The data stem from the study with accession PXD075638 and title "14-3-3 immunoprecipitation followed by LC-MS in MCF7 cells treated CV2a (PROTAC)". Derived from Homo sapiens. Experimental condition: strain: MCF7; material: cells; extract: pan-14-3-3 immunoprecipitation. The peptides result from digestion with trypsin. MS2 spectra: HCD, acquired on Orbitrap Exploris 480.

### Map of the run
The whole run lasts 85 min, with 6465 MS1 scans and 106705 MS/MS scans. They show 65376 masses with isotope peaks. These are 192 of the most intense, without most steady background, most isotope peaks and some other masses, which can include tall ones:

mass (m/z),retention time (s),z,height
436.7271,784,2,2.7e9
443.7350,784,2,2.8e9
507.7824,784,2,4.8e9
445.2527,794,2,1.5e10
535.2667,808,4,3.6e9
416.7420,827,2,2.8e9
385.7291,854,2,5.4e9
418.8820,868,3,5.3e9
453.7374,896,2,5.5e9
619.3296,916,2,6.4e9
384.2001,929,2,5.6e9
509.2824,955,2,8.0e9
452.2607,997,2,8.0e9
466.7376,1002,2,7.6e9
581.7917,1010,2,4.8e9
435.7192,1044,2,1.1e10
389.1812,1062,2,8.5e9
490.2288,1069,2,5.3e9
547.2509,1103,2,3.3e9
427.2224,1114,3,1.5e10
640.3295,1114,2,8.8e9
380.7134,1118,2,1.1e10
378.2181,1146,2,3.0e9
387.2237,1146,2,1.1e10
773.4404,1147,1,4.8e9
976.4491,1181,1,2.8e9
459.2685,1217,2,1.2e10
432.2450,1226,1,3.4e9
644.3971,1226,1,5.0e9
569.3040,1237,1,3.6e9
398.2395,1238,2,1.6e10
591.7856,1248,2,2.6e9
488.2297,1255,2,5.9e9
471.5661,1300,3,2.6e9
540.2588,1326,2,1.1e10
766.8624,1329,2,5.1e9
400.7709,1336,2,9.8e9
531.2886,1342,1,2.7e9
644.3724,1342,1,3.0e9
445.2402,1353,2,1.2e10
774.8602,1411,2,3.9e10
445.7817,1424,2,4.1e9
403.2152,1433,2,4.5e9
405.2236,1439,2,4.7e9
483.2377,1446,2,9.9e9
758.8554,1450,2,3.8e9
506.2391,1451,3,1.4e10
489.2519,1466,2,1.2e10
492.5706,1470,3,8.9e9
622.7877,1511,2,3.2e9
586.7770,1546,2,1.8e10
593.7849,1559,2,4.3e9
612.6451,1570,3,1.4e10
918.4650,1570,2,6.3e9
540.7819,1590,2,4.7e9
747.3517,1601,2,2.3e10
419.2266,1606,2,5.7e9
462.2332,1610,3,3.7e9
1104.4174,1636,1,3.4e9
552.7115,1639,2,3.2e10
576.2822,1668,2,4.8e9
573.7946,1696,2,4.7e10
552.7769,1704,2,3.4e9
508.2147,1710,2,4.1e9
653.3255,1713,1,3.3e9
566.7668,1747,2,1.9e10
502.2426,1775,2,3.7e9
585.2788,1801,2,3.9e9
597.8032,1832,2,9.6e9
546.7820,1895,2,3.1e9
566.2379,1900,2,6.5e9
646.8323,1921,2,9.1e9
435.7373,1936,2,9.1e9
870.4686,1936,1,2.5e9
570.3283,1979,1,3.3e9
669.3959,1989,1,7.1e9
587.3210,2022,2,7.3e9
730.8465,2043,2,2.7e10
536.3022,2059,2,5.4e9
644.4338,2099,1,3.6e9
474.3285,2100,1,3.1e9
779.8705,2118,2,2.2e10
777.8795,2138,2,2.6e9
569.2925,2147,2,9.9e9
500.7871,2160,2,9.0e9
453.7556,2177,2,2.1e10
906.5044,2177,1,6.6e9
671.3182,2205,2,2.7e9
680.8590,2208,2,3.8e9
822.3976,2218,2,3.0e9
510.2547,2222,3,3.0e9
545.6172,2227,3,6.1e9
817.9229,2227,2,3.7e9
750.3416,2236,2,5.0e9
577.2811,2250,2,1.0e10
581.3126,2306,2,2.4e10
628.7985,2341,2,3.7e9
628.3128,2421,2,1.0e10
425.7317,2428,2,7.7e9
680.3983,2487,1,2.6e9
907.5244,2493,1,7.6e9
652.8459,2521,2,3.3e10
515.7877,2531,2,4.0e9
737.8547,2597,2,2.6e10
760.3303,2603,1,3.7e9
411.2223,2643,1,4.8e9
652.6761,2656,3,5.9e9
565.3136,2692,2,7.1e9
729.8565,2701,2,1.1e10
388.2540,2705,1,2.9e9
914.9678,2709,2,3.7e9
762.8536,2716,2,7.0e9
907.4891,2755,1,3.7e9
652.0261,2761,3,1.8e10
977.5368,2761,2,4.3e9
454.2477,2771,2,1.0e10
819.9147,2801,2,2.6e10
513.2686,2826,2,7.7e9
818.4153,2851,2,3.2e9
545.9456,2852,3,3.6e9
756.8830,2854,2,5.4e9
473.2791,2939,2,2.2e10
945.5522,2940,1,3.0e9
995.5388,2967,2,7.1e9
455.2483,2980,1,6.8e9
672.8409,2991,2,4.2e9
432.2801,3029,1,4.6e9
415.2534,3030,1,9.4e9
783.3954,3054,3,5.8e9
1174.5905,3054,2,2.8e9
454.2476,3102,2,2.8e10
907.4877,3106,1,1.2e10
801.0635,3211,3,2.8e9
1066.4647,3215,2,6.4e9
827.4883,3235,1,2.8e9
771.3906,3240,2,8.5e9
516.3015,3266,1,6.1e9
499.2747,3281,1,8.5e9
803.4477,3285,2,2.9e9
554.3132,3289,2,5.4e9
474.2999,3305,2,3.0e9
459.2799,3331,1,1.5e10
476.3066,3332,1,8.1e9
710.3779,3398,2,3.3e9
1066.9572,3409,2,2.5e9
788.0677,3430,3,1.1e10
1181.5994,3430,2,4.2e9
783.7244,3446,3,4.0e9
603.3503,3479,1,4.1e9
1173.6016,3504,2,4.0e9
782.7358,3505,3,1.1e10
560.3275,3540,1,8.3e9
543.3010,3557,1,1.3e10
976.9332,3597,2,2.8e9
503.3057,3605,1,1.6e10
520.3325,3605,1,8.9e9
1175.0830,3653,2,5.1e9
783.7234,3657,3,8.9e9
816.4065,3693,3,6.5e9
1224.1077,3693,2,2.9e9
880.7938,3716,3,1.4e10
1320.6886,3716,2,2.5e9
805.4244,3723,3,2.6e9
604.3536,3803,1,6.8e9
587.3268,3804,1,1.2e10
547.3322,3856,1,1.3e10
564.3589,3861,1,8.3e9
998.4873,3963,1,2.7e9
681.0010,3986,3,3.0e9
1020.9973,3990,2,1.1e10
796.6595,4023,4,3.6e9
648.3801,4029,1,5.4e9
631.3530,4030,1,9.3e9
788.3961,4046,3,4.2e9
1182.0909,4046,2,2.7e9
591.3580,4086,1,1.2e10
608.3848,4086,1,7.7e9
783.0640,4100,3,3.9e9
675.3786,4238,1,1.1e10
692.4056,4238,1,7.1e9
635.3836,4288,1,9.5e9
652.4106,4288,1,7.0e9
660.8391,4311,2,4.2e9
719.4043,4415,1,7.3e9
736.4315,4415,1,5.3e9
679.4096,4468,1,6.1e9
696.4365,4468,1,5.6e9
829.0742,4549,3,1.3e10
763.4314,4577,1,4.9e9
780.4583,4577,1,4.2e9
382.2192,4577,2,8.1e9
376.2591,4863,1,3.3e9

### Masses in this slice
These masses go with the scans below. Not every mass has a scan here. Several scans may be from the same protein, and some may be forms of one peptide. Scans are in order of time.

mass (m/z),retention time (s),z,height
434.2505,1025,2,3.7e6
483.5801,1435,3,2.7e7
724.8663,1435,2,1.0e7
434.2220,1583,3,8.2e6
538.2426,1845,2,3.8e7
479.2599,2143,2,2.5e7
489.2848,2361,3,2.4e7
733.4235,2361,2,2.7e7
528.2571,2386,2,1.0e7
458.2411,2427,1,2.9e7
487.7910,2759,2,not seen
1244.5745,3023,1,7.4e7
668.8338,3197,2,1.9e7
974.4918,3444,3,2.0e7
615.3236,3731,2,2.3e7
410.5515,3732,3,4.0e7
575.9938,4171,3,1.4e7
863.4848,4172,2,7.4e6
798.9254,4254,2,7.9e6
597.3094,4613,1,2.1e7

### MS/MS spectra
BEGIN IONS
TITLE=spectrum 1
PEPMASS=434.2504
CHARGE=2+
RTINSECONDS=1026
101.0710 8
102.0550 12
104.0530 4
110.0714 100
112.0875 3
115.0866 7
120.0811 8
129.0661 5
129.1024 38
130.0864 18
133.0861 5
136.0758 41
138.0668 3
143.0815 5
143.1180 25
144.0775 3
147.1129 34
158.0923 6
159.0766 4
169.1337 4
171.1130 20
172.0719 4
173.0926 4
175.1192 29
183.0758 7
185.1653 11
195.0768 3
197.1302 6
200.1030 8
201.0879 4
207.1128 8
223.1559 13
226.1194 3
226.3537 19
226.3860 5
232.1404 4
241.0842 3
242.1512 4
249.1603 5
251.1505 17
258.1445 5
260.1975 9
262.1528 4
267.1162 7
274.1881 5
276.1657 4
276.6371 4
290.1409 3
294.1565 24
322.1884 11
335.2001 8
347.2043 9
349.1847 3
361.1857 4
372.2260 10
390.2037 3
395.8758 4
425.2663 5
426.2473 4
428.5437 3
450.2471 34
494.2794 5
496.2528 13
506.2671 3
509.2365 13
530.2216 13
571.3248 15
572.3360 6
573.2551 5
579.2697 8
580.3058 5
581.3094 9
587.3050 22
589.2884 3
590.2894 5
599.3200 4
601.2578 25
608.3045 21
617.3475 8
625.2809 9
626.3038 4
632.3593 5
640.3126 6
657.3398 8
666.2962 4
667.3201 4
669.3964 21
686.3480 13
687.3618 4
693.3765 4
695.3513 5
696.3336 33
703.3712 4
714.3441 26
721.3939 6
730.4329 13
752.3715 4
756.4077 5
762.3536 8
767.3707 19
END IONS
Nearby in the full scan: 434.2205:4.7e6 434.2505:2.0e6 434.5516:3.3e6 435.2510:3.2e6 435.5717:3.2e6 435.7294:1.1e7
Sequences that fit:
  HLEEVLK [probable, 90%]
Identified fragments: 147.11 (y1), 260.20 (y2), 617.35 (y5), 730.43 (y6), 251.15 (b2), 509.24 (b4), 608.30 (b5), 721.39 (b6), 129.10 (y1-H2O), 130.09 (y1-NH3), 590.29 (b5-H2O), 703.37 (b6-H2O), 223.16 (a2), 580.31 (a5), 102.06 (imm E), 110.07 (imm H)

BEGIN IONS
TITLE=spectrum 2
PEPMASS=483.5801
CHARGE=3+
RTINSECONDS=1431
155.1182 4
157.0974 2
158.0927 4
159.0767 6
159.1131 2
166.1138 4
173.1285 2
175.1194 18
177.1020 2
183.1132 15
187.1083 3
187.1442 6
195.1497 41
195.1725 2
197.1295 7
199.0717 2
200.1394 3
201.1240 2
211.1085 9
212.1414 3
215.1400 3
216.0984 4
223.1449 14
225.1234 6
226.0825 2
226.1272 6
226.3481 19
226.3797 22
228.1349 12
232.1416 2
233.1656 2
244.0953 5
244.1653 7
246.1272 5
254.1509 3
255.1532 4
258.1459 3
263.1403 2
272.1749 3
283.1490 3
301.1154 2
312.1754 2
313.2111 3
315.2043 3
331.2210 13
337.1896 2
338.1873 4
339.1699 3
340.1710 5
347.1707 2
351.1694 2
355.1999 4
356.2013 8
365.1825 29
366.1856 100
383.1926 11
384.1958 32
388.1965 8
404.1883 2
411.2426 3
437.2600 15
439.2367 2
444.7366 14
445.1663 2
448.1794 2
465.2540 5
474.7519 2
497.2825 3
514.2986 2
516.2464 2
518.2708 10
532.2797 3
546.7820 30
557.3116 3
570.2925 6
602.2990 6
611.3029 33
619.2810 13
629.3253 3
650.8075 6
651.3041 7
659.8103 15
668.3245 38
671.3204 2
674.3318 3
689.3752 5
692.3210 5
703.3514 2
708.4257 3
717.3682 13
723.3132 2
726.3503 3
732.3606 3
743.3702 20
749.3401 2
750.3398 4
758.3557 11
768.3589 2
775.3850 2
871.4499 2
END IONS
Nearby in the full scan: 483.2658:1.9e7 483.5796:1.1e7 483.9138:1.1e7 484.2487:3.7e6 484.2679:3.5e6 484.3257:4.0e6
Sequences that fit:
  LNEGFISQNDRR [secure, 99%]
Identified fragments: 175.12 (y1), 331.22 (y2), 166.11 (y2²⁺), 775.39 (y6), 388.20 (y6²⁺), 444.74 (y7²⁺), 518.27 (y8²⁺), 546.78 (y9²⁺), 611.30 (y10²⁺), 668.32 (y11²⁺), 228.13 (b2), 158.09 (y1-NH3), 313.21 (y2-H2O), 671.32 (y5-NH3), 758.36 (y6-NH3), 602.30 (y10-H2O²⁺), 659.81 (y11-NH3²⁺), 211.11 (b2-NH3), 339.17 (b3-H2O), 743.37 (b7-H2O), 200.14 (a2), 301.12 (NEG internal), 445.17 (SQND internal)

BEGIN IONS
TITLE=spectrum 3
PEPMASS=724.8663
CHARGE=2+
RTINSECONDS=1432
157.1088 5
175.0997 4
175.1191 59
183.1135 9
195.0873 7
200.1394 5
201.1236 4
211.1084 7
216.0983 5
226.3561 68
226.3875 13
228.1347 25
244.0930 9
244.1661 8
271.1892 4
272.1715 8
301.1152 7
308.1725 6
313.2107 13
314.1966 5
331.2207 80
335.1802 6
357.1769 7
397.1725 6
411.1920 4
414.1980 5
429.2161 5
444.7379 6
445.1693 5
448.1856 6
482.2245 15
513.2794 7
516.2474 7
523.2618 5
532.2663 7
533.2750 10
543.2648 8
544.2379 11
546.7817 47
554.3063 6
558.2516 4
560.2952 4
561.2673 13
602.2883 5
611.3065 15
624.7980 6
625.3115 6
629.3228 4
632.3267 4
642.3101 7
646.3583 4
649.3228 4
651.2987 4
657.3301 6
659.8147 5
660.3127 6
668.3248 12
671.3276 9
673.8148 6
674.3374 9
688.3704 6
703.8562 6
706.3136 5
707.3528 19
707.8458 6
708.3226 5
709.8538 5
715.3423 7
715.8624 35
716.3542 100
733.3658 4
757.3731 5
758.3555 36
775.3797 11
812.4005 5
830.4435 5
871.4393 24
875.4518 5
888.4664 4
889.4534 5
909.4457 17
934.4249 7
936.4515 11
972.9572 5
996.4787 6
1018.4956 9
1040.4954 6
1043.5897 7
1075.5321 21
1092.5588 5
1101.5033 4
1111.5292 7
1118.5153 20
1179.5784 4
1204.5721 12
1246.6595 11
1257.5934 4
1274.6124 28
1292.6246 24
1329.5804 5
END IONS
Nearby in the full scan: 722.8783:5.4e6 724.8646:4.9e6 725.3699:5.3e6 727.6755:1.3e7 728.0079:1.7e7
Same neutral mass as scan 2, at another charge and at about the same time. Shared peaks include that scan's b2, y1, y2, y6, y7²⁺, y9²⁺, y10²⁺ and y11²⁺.
Sequences that fit:
  LNEGFISQNDRR [secure, 99%]
Identified fragments: 175.12 (y1), 331.22 (y2), 560.30 (y4), 775.38 (y6), 888.47 (y7), 444.74 (y7²⁺), 1092.56 (y9), 546.78 (y9²⁺), 611.31 (y10²⁺), 668.32 (y11²⁺), 228.13 (b2), 357.18 (b3), 414.20 (b4), 561.27 (b5), 889.45 (b8), 1118.52 (b10), 1274.61 (b11), 157.11 (y1-H2O), 313.21 (y2-H2O), 314.20 (y2-NH3), 429.22 (y3-NH3), 671.33 (y5-NH3), 757.37 (y6-H2O), 758.36 (y6-NH3), 1075.53 (y9-NH3), 1204.57 (y10-NH3), 659.81 (y11-NH3²⁺), 211.11 (b2-NH3), 397.17 (b4-NH3), 544.24 (b5-NH3), 657.33 (b6-NH3), 871.44 (b8-H2O), 1257.59 (b11-NH3), 200.14 (a2), 533.28 (a5), 715.86 (precursor-H2O²⁺), 716.35 (precursor-NH3²⁺), 183.11 (IS-H2O internal), 201.12 (IS internal), 216.10 (SQ internal), 244.09 (NE internal), 301.12 (NEG internal), 445.17 (SQND internal), 448.19 (NEGF internal), 660.31 (y11-NH3²⁺ 13C)

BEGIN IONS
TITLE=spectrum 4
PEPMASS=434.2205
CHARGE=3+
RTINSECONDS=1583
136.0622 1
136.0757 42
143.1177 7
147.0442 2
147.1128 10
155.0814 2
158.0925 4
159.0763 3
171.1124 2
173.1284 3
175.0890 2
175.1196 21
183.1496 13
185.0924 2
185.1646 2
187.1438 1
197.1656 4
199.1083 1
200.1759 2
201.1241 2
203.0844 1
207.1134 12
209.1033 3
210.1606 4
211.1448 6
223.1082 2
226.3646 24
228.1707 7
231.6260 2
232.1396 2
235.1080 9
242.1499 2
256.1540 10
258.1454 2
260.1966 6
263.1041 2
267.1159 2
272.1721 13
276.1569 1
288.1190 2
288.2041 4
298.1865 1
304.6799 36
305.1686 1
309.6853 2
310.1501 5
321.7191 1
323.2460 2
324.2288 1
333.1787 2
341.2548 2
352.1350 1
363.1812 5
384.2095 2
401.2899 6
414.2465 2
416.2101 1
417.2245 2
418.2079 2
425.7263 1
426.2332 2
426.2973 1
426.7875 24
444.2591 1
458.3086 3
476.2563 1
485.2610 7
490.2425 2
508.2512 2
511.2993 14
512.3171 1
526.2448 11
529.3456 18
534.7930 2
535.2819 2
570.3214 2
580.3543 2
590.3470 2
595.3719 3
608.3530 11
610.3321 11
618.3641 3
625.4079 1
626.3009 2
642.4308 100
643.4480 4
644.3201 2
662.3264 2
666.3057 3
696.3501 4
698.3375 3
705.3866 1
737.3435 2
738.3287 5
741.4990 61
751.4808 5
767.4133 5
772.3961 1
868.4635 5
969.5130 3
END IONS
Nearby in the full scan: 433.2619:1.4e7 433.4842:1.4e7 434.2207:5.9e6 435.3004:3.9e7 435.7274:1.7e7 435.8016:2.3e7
Sequences that fit:
  AHTPTPGIYMGR [probable, 95%]
Identified fragments: 175.12 (y1), 232.14 (y2), 363.18 (y3), 526.24 (y4), 696.35 (y6), 209.10 (b2), 310.15 (b3), 508.25 (b5), 662.33 (b7), 158.09 (y1-NH3), 490.24 (b5-H2O), 644.32 (b7-H2O), 136.08 (imm Y)

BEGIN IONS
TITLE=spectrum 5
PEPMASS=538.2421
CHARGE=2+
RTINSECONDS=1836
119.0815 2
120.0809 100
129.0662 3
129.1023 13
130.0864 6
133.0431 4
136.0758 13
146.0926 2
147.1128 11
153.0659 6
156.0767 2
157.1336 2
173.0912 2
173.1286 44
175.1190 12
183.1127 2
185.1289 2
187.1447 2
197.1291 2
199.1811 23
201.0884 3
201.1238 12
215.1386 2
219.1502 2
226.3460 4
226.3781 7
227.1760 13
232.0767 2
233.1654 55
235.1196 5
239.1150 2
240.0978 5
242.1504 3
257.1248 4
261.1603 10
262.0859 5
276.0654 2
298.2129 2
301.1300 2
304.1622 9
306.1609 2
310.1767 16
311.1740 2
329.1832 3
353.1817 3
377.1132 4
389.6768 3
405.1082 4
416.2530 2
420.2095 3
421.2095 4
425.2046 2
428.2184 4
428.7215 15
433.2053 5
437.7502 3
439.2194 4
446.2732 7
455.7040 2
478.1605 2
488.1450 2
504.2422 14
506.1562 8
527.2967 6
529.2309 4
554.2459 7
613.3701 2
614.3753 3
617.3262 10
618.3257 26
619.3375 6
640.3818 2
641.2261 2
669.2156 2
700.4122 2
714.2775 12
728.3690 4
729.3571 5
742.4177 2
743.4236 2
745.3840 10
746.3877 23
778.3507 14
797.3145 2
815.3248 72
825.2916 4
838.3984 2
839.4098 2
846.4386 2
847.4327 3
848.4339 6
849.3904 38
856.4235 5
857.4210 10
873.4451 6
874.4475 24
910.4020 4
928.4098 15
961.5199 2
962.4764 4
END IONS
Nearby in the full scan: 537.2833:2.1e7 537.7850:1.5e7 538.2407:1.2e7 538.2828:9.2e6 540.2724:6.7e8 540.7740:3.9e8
Sequences that fit:
  FLTC[Carbamidomethyl]DEYK [secure, 99%]
Identified fragments: 147.11 (y1), 310.18 (y2), 439.22 (y3), 554.25 (y4), 714.28 (y5), 815.32 (y6), 928.41 (y7), 261.16 (b2), 129.10 (y1-H2O), 130.09 (y1-NH3), 421.21 (y3-H2O), 797.31 (y6-H2O), 910.40 (y7-H2O), 455.70 (y7-H2O²⁺), 233.17 (a2), 377.11 (TC[Carbamidomethyl]D internal), 405.11 (C[Carbamidomethyl]DE internal), 506.16 (TC[Carbamidomethyl]DE internal), 120.08 (imm F), 133.04 (imm C(cam)), 136.08 (imm Y)

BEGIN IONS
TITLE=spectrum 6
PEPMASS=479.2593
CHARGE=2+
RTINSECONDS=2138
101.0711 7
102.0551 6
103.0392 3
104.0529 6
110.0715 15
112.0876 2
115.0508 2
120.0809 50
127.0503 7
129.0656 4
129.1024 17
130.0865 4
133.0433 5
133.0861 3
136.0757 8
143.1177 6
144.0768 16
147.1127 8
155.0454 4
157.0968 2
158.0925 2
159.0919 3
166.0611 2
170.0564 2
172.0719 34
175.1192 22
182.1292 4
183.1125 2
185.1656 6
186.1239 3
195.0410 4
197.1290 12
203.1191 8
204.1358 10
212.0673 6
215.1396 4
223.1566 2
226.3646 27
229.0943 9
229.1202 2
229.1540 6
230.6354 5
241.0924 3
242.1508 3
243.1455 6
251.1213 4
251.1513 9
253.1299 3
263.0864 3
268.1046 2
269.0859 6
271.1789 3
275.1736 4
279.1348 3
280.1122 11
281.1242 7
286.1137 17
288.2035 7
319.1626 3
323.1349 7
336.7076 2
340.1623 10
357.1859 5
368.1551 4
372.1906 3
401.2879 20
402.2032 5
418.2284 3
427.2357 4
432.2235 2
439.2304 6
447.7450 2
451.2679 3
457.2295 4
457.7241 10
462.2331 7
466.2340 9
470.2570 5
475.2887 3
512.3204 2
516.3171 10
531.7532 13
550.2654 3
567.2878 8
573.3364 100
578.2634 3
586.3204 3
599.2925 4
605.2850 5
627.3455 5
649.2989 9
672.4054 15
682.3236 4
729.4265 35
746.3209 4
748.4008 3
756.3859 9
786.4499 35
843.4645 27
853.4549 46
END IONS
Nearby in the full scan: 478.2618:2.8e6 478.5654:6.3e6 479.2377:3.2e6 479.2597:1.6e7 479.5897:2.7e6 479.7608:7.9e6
Sequences that fit:
  NGGGVGDILR [secure, 99%]
Identified fragments: 175.12 (y1), 288.20 (y2), 401.29 (y3), 516.32 (y4), 573.34 (y5), 672.41 (y6), 336.71 (y6²⁺), 729.43 (y7), 786.45 (y8), 843.46 (y9), 172.07 (b2), 229.09 (b3), 286.11 (b4), 158.09 (y1-NH3), 271.18 (y2-NH3), 155.05 (b2-NH3), 212.07 (b3-NH3), 268.10 (b4-H2O), 269.09 (b4-NH3), 368.16 (b5-NH3), 144.08 (a2), 470.26 (precursor-H2O²⁺), 115.05 (GG internal), 129.10 (GV-CO internal), 157.10 (GV internal), 229.12 (DI internal), 112.09 (imm R-NH3)

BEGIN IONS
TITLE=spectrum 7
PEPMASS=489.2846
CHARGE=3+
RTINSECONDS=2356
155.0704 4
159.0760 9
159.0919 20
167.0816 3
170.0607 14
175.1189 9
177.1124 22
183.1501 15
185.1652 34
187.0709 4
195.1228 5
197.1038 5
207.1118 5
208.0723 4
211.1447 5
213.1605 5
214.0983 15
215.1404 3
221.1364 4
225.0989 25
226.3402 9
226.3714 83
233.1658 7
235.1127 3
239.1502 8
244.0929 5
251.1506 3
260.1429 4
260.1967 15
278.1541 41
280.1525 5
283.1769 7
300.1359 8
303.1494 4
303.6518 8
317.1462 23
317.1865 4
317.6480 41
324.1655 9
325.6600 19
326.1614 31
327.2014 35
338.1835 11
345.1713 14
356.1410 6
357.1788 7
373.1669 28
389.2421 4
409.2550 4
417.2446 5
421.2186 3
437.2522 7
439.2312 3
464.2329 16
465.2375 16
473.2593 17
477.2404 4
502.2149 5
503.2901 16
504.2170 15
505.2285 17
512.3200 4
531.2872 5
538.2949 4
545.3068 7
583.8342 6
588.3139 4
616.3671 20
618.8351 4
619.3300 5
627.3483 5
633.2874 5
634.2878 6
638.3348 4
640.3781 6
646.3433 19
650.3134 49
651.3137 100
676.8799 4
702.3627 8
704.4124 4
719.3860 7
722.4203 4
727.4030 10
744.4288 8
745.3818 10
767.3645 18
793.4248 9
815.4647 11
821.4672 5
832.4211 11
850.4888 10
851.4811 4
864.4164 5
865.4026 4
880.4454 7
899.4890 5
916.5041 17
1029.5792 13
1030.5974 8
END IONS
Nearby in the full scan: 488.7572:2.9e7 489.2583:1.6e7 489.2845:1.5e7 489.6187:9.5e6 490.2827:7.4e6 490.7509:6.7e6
Sequences that fit:
  LVSHLTAQLNELK [secure, 99%]
Identified fragments: 260.20 (y2), 389.24 (y3), 195.12 (y3²⁺), 503.29 (y4), 616.37 (y5), 744.43 (y6), 815.46 (y7), 916.50 (y8), 1029.58 (y9), 583.83 (y10²⁺), 627.35 (y11²⁺), 676.88 (y12²⁺), 213.16 (b2), 437.25 (b4), 722.42 (b7), 850.49 (b8), 727.40 (y6-NH3), 899.49 (y8-NH3), 618.84 (y11-NH3²⁺), 317.19 (b6-H2O²⁺), 704.41 (b7-H2O), 185.17 (a2), 409.26 (a4)

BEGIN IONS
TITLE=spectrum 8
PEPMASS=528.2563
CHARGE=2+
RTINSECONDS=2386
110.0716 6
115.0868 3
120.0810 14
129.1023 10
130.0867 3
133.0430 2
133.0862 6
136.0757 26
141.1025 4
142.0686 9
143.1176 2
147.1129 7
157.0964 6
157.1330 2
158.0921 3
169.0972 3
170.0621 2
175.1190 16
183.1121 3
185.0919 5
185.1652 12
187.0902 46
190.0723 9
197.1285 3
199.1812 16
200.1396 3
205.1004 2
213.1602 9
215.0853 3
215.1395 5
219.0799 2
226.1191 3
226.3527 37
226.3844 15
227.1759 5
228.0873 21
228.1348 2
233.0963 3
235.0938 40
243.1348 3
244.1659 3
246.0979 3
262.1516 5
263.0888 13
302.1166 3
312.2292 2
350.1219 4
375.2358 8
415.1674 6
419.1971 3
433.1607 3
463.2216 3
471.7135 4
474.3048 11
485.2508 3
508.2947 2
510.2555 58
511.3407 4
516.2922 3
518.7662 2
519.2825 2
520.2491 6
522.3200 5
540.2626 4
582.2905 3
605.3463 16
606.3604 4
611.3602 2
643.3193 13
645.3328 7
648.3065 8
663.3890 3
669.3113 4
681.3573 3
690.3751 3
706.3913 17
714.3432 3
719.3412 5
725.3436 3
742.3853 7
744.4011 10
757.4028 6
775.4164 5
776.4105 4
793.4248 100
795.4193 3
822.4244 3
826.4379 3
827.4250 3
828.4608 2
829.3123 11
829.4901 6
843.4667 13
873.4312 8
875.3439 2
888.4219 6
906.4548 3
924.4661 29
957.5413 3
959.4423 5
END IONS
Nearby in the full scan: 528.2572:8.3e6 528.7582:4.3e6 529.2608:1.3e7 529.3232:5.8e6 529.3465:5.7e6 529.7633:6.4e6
Sequences that fit:
  MMSTMVLSR [secure, 99%]
Identified fragments: 175.12 (y1), 262.15 (y2), 375.24 (y3), 474.30 (y4), 605.35 (y5), 706.39 (y6), 793.42 (y7), 924.47 (y8), 263.09 (b2), 350.12 (b3), 158.09 (y1-NH3), 775.42 (y7-H2O), 906.45 (y8-H2O), 433.16 (b4-H2O), 235.09 (a2), 419.20 (STMV internal)

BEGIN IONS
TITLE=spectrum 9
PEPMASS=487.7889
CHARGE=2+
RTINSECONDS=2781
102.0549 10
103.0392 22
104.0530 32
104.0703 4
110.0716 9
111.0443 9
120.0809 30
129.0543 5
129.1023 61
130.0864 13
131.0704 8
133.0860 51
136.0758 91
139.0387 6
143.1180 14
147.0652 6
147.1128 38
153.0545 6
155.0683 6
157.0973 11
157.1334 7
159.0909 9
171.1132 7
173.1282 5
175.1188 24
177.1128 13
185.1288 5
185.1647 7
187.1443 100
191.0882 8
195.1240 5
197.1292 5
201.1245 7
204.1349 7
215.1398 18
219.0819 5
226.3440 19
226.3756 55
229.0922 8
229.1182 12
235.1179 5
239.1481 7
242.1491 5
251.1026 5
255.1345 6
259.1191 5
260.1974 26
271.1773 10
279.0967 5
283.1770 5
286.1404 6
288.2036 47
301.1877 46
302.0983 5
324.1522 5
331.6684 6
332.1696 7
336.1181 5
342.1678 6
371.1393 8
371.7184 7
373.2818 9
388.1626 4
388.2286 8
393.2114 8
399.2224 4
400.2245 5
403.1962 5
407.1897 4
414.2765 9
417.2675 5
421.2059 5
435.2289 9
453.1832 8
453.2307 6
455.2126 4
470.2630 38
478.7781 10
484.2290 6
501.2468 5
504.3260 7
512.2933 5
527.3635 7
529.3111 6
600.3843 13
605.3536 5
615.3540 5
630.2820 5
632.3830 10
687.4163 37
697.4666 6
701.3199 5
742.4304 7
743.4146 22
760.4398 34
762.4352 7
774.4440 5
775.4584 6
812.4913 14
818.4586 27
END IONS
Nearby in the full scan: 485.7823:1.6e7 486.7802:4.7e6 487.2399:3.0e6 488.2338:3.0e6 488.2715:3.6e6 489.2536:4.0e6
Sequences that fit:
  TLQQMLLK [secure, 99%]
Identified fragments: 147.11 (y1), 260.20 (y2), 373.28 (y3), 504.33 (y4), 632.38 (y5), 760.44 (y6), 215.14 (b2), 129.10 (y1-H2O), 130.09 (y1-NH3), 615.35 (y5-NH3), 743.41 (y6-NH3), 197.13 (b2-H2O), 187.14 (a2), 388.16 (QQM internal), 501.25 (LQQM internal), 104.05 (imm M)

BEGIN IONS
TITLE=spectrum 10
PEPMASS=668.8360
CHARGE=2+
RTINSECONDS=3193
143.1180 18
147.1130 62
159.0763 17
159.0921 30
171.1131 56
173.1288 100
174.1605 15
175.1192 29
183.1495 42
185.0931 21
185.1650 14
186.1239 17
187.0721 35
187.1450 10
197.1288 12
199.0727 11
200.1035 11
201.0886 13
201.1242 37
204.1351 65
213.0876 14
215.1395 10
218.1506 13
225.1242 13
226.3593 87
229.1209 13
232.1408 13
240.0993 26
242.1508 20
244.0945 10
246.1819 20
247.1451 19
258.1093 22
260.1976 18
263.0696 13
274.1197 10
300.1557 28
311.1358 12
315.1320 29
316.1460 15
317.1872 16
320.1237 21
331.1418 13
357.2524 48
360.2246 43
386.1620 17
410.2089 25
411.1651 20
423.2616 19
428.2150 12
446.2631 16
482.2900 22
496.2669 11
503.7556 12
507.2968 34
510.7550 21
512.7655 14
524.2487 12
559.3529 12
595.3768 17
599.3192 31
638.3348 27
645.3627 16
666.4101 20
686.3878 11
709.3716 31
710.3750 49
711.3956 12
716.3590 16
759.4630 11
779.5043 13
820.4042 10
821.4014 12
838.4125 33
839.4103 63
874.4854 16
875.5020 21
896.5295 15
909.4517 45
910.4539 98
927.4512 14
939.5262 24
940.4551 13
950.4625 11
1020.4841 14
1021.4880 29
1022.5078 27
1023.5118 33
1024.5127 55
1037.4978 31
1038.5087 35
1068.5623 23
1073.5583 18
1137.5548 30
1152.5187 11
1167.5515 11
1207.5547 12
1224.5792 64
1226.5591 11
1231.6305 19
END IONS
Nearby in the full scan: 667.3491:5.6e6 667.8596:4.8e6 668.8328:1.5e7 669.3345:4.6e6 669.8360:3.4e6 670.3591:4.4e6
Sequences that fit:
  IGEQAEAMFGVGK [secure, 99%]
Identified fragments: 147.11 (y1), 204.14 (y2), 360.22 (y4), 507.30 (y5), 638.33 (y6), 709.37 (y7), 838.41 (y8), 909.45 (y9), 171.11 (b2), 300.16 (b3), 428.22 (b4), 186.12 (y2-H2O), 820.40 (y8-H2O), 1020.48 (y10-NH3), 410.21 (b4-H2O), 143.12 (a2), 315.13 (GEQ internal)

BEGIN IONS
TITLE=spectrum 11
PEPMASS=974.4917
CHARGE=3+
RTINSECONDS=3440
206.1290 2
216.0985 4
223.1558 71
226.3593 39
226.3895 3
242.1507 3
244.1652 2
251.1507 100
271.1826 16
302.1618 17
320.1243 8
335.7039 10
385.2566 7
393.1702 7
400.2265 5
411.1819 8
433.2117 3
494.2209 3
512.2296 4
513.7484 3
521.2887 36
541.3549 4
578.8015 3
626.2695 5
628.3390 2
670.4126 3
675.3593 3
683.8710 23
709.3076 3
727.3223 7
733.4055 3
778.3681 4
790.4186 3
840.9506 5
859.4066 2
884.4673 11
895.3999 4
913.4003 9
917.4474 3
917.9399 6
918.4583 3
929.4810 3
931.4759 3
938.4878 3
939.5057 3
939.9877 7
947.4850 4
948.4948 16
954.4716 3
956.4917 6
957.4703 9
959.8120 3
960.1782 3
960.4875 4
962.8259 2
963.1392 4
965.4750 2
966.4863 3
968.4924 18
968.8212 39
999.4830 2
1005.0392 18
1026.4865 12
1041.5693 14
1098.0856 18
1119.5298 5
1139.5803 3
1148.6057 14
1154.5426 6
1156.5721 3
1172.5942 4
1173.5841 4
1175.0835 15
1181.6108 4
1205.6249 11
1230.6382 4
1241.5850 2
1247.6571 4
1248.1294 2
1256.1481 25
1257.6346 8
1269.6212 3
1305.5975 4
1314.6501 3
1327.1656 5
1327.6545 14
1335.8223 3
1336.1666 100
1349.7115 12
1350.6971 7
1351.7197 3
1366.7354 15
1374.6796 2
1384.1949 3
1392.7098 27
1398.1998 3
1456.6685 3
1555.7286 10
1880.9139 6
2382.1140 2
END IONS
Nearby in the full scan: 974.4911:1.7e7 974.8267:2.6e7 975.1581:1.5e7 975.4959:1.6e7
Sequences that fit:
  HLC[Carbamidomethyl]TNTWIQSTNVPIDIEEERPIR [secure, 99%]
Identified fragments: 385.26 (y3), 541.35 (y4), 271.18 (y4²⁺), 335.70 (y5²⁺), 400.23 (y6²⁺), 1041.57 (y8), 521.29 (y8²⁺), 578.80 (y9²⁺), 1366.74 (y11), 683.87 (y11²⁺), 733.41 (y12²⁺), 840.95 (y14²⁺), 884.47 (y15²⁺), 948.49 (y16²⁺), 1005.04 (y17²⁺), 1098.09 (y18²⁺), 1148.61 (y19²⁺), 1205.62 (y20²⁺), 1256.15 (y21²⁺), 1336.17 (y22²⁺), 1392.71 (y23²⁺), 251.15 (b2), 411.18 (b3), 512.23 (b4), 626.27 (b5), 727.32 (b6), 913.40 (b7), 1026.49 (b8), 513.75 (b8²⁺), 1154.54 (b9), 1241.59 (b10), 1456.67 (b12), 1555.73 (b13), 778.37 (b13²⁺), 1880.91 (b16), 1139.58 (y9-NH3), 1349.71 (y11-NH3), 675.36 (y11-NH3²⁺), 939.99 (y16-NH3²⁺), 1327.17 (y22-H2O²⁺), 1327.65 (y22-NH3²⁺), 1384.19 (y23-NH3²⁺), 393.17 (b3-H2O), 494.22 (b4-H2O), 709.31 (b6-H2O), 223.16 (a2), 968.49 (precursor-H2O³⁺), 968.82 (precursor-NH3³⁺), 216.10 (TN internal), 242.15 (IQ internal)

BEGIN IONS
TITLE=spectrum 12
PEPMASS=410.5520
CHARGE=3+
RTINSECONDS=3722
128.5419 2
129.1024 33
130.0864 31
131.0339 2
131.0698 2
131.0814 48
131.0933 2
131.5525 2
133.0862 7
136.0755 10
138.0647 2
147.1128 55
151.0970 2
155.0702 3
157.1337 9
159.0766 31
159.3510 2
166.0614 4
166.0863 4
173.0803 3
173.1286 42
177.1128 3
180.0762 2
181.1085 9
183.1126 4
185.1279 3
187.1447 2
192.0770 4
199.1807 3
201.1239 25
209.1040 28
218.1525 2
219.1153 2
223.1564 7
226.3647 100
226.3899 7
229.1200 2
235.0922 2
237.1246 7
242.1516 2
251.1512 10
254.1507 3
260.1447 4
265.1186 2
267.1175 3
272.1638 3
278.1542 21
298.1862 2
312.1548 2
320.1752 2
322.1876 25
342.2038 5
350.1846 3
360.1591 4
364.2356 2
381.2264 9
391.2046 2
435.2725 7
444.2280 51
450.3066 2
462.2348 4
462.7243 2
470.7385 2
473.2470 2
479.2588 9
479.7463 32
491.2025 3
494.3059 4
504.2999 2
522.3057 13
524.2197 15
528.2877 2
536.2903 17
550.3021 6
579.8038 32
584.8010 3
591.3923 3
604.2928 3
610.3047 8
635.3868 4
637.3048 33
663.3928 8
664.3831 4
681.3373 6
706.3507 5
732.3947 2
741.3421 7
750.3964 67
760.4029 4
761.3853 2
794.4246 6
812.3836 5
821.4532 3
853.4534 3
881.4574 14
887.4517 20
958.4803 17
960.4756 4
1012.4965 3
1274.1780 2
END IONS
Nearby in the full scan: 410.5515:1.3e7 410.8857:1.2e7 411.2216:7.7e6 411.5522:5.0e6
Sequences that fit:
  ASLAHLLDMMK [secure, 99%]
Identified fragments: 147.11 (y1), 278.15 (y2), 524.22 (y4), 637.30 (y5), 750.40 (y6), 887.45 (y7), 444.23 (y7²⁺), 958.48 (y8), 479.75 (y8²⁺), 536.29 (y9²⁺), 579.80 (y10²⁺), 159.08 (b2), 272.16 (b3), 821.45 (b8), 129.10 (y1-H2O), 130.09 (y1-NH3), 260.14 (y2-H2O), 470.74 (y8-H2O²⁺), 254.15 (b3-H2O), 131.08 (a2), 157.13 (LA-CO internal), 173.13 (SL-CO internal), 181.11 (AH-CO internal), 183.11 (SL-H2O internal), 185.13 (LA internal), 201.12 (SL internal), 209.10 (AH internal), 223.16 (HL-CO internal), 229.12 (LD internal), 251.15 (HL internal), 322.19 (LAH internal), 342.20 (LLD internal), 360.16 (LDM internal), 364.24 (HLL internal), 435.27 (LAHL internal), 473.25 (LLDM internal), 479.26 (HLLD internal), 491.20 (LDMM internal)

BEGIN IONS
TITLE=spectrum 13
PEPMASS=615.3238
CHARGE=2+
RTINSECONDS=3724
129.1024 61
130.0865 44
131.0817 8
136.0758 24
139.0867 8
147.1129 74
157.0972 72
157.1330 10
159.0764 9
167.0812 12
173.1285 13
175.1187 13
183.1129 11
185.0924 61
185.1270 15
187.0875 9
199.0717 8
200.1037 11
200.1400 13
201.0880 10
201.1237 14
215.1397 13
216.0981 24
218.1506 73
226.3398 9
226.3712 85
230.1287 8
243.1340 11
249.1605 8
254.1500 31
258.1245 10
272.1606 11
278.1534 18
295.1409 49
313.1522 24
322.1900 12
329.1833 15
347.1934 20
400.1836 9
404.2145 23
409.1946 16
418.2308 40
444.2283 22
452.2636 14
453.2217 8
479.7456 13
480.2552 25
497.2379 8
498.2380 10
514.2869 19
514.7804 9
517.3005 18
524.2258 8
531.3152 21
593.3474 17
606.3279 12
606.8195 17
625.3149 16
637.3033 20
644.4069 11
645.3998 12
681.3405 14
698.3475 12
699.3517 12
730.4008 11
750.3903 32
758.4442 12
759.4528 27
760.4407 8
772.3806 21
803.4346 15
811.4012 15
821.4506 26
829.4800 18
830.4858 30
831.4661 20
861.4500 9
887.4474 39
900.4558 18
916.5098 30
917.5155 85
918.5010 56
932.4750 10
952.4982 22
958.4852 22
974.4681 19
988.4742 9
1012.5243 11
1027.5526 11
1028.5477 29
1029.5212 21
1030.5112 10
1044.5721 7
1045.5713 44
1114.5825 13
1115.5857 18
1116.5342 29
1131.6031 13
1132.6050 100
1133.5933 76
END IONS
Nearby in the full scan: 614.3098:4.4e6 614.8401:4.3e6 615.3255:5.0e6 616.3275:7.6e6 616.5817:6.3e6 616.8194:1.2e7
The same neutral mass as scan 12, in a different charge state and at about the same time. The peaks in common include that scan's y2, y4, y5, y6, y7, y7²⁺, y8 and y8²⁺.
Sequences that fit:
  ASLAHLLDMMK [secure, 99%]
Identified fragments: 147.11 (y1), 278.15 (y2), 409.19 (y3), 524.23 (y4), 637.30 (y5), 750.39 (y6), 887.45 (y7), 444.23 (y7²⁺), 958.49 (y8), 479.75 (y8²⁺), 159.08 (b2), 272.16 (b3), 480.26 (b5), 593.35 (b6), 821.45 (b8), 952.50 (b9), 129.10 (y1-H2O), 130.09 (y1-NH3), 254.15 (b3-H2O), 803.43 (b8-H2O), 131.08 (a2), 452.26 (a5), 322.19 (LAH internal)

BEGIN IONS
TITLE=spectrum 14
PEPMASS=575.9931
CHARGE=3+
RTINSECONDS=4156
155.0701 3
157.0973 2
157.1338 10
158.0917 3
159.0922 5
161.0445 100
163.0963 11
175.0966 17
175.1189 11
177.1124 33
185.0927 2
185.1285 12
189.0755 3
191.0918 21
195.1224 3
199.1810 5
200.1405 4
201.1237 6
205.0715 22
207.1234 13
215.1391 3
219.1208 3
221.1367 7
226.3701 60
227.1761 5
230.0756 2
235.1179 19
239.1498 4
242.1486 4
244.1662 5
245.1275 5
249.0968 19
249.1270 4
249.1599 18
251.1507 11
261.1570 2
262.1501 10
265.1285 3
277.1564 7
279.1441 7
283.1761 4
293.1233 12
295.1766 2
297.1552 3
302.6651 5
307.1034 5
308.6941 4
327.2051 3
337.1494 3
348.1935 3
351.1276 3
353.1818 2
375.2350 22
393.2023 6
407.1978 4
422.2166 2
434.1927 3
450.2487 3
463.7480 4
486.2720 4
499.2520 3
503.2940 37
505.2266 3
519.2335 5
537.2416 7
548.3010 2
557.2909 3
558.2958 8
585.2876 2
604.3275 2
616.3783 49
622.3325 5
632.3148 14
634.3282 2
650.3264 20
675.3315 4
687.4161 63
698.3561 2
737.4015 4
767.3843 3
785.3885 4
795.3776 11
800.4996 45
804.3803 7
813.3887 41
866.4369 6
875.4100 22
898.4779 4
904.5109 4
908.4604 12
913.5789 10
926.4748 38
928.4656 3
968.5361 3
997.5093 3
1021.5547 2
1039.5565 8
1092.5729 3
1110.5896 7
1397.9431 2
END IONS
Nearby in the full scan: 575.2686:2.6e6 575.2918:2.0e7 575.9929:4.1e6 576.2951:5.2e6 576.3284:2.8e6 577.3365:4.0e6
Sequences that fit:
  EVGHNIYILALQLSR [secure, 99%]
Identified fragments: 175.12 (y1), 262.15 (y2), 375.24 (y3), 503.29 (y4), 616.38 (y5), 308.69 (y5²⁺), 687.42 (y6), 800.50 (y7), 913.58 (y8), 537.24 (b5), 650.33 (b6), 813.39 (b7), 407.20 (b7²⁺), 926.47 (b8), 1039.56 (b9), 1110.59 (b10), 158.09 (y1-NH3), 245.13 (y2-NH3), 486.27 (y4-NH3), 519.23 (b5-H2O), 632.31 (b6-H2O), 795.38 (b7-H2O), 908.46 (b8-H2O), 1021.55 (b9-H2O), 201.12 (a2), 622.33 (a6), 785.39 (a7), 898.48 (a8), 157.10 (VG internal), 157.13 (LA-CO internal), 185.13 (LA internal), 199.18 (IL-CO internal), 227.18 (IL internal), 242.15 (LQ internal), 249.16 (IY-CO internal), 277.16 (IY internal), 422.22 (GHNI internal)

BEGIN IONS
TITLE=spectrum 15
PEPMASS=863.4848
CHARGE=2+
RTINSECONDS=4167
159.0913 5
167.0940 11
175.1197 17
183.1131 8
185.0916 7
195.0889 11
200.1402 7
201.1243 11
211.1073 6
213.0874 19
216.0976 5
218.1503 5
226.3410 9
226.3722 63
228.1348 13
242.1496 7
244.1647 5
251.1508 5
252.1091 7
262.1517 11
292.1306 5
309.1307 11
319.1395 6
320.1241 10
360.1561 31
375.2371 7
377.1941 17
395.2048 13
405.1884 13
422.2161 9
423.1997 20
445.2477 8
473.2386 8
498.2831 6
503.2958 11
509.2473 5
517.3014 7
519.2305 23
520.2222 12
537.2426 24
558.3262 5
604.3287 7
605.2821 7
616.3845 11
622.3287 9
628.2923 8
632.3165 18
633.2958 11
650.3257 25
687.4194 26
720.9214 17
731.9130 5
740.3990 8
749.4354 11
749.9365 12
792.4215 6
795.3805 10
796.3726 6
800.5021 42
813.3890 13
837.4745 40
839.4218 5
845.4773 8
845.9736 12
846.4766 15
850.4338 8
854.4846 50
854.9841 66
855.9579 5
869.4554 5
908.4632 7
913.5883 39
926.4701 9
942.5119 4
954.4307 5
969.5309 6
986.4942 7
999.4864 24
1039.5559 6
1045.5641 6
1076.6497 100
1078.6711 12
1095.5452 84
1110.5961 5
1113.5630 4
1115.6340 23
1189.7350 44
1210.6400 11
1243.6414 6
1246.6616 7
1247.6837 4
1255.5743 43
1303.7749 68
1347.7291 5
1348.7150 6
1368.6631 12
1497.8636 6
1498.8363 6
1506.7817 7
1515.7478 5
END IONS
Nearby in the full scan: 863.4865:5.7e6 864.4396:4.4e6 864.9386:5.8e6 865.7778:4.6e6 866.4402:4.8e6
The same neutral mass as scan 14, at another charge and at about the same time. Recurring here: scan 14's y1, y2, y3, y4, y5, y6, y7 and y8.
Sequences that fit:
  EVGHNIYILALQLSR [secure, 99%]
Identified fragments: 175.12 (y1), 262.15 (y2), 375.24 (y3), 503.30 (y4), 616.38 (y5), 687.42 (y6), 800.50 (y7), 913.59 (y8), 1076.65 (y9), 1189.74 (y10), 1303.77 (y11), 720.92 (y12²⁺), 1497.86 (y13), 749.44 (y13²⁺), 423.20 (b4), 537.24 (b5), 650.33 (b6), 813.39 (b7), 926.47 (b8), 1039.56 (b9), 1110.60 (b10), 211.11 (b2-H2O), 405.19 (b4-H2O), 519.23 (b5-H2O), 520.22 (b5-NH3), 632.32 (b6-H2O), 633.30 (b6-NH3), 795.38 (b7-H2O), 796.37 (b7-NH3), 908.46 (b8-H2O), 201.12 (a2), 395.20 (a4), 509.25 (a5), 622.33 (a6), 854.48 (precursor-H2O²⁺), 854.98 (precursor-NH3²⁺), 167.09 (GH-CO internal), 195.09 (GH internal), 200.14 (NI-CO internal), 228.13 (NI internal), 242.15 (LQ internal), 252.11 (HN internal), 309.13 (GHN internal), 422.22 (GHNI internal), 749.94 (y13²⁺ 13C)

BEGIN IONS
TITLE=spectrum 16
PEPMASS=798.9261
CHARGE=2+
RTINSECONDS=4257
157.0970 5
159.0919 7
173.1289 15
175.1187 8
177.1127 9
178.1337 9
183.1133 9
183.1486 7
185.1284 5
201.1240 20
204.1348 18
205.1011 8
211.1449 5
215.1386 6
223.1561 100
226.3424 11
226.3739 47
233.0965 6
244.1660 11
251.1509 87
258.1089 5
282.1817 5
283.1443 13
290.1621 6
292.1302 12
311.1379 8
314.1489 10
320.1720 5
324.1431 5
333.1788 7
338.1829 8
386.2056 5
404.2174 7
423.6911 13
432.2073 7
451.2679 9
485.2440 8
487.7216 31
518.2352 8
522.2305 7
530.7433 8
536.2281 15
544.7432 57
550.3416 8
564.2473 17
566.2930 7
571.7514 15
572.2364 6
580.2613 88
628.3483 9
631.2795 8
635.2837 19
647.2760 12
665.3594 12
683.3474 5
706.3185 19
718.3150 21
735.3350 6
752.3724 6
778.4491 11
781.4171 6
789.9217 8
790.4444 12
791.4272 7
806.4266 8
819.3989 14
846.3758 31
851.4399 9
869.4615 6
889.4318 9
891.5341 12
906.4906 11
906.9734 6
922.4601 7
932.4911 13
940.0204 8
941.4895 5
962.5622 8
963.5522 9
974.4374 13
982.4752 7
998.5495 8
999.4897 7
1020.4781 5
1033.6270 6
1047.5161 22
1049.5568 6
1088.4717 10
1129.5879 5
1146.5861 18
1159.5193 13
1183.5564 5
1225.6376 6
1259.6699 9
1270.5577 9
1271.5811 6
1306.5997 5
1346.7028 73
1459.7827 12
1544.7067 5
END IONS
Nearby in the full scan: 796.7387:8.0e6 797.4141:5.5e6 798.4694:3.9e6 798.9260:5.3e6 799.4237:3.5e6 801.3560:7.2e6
Sequences that fit:
  HISLVDLLAAC[Carbamidomethyl]AEGK [secure, 99%]
Identified fragments: 204.13 (y2), 333.18 (y3), 404.22 (y4), 564.25 (y5), 635.28 (y6), 706.32 (y7), 819.40 (y8), 932.49 (y9), 1047.52 (y10), 1146.59 (y11), 1259.67 (y12), 1346.70 (y13), 1459.78 (y14), 251.15 (b2), 338.18 (b3), 451.27 (b4), 550.34 (b5), 665.36 (b6), 778.45 (b7), 891.53 (b8), 962.56 (b9), 386.21 (y4-H2O), 320.17 (b3-H2O), 223.16 (a2), 789.92 (precursor-H2O²⁺), 258.11 (AEG internal)

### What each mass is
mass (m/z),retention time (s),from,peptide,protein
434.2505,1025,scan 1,HLEEVLK,ITPR3
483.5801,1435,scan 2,LNEGFISQNDRR,ITPR3
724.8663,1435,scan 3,LNEGFISQNDRR,ITPR3
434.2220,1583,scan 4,AHTPTPGIYMGR,TRA2A
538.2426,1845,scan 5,FLTC[Carbamidomethyl]DEYK,ITPR3
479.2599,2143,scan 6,NGGGVGDILR,ITPR3
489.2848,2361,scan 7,LVSHLTAQLNELK,ITPR3
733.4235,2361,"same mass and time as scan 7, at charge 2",LVSHLTAQLNELK,ITPR3
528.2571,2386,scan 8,MMSTMVLSR,ITPR3
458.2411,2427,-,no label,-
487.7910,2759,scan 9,TLQQMLLK,ITPR3
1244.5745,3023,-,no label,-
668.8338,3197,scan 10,IGEQAEAMFGVGK,ITPR3
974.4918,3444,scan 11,HLC[Carbamidomethyl]TNTWIQSTNVPIDIEEERPIR,ITPR3
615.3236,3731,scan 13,ASLAHLLDMMK,ITPR3
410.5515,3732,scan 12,ASLAHLLDMMK,ITPR3
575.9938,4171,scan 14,EVGHNIYILALQLSR,ITPR3
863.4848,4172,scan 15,EVGHNIYILALQLSR,ITPR3
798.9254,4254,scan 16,HISLVDLLAAC[Carbamidomethyl]AEGK,ITPR3
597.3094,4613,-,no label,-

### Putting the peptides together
- Scans 1, 2, 3, 5, 6, 7, 8, 9, 10, 11, 12, 13, 14, 15 and 16: 12 peptides of Inositol 1,4,5-trisphosphate-gated calcium channel ITPR3 (ITPR3, Q14573). These scans cover residues 230-236, 251-258, 391-414, 459-470, 923-931, 1028-1040, 1340-1350, 1365-1379, 1668-1675, 2048-2062, 2472-2481 and 2635-2647 of its 2671 residues.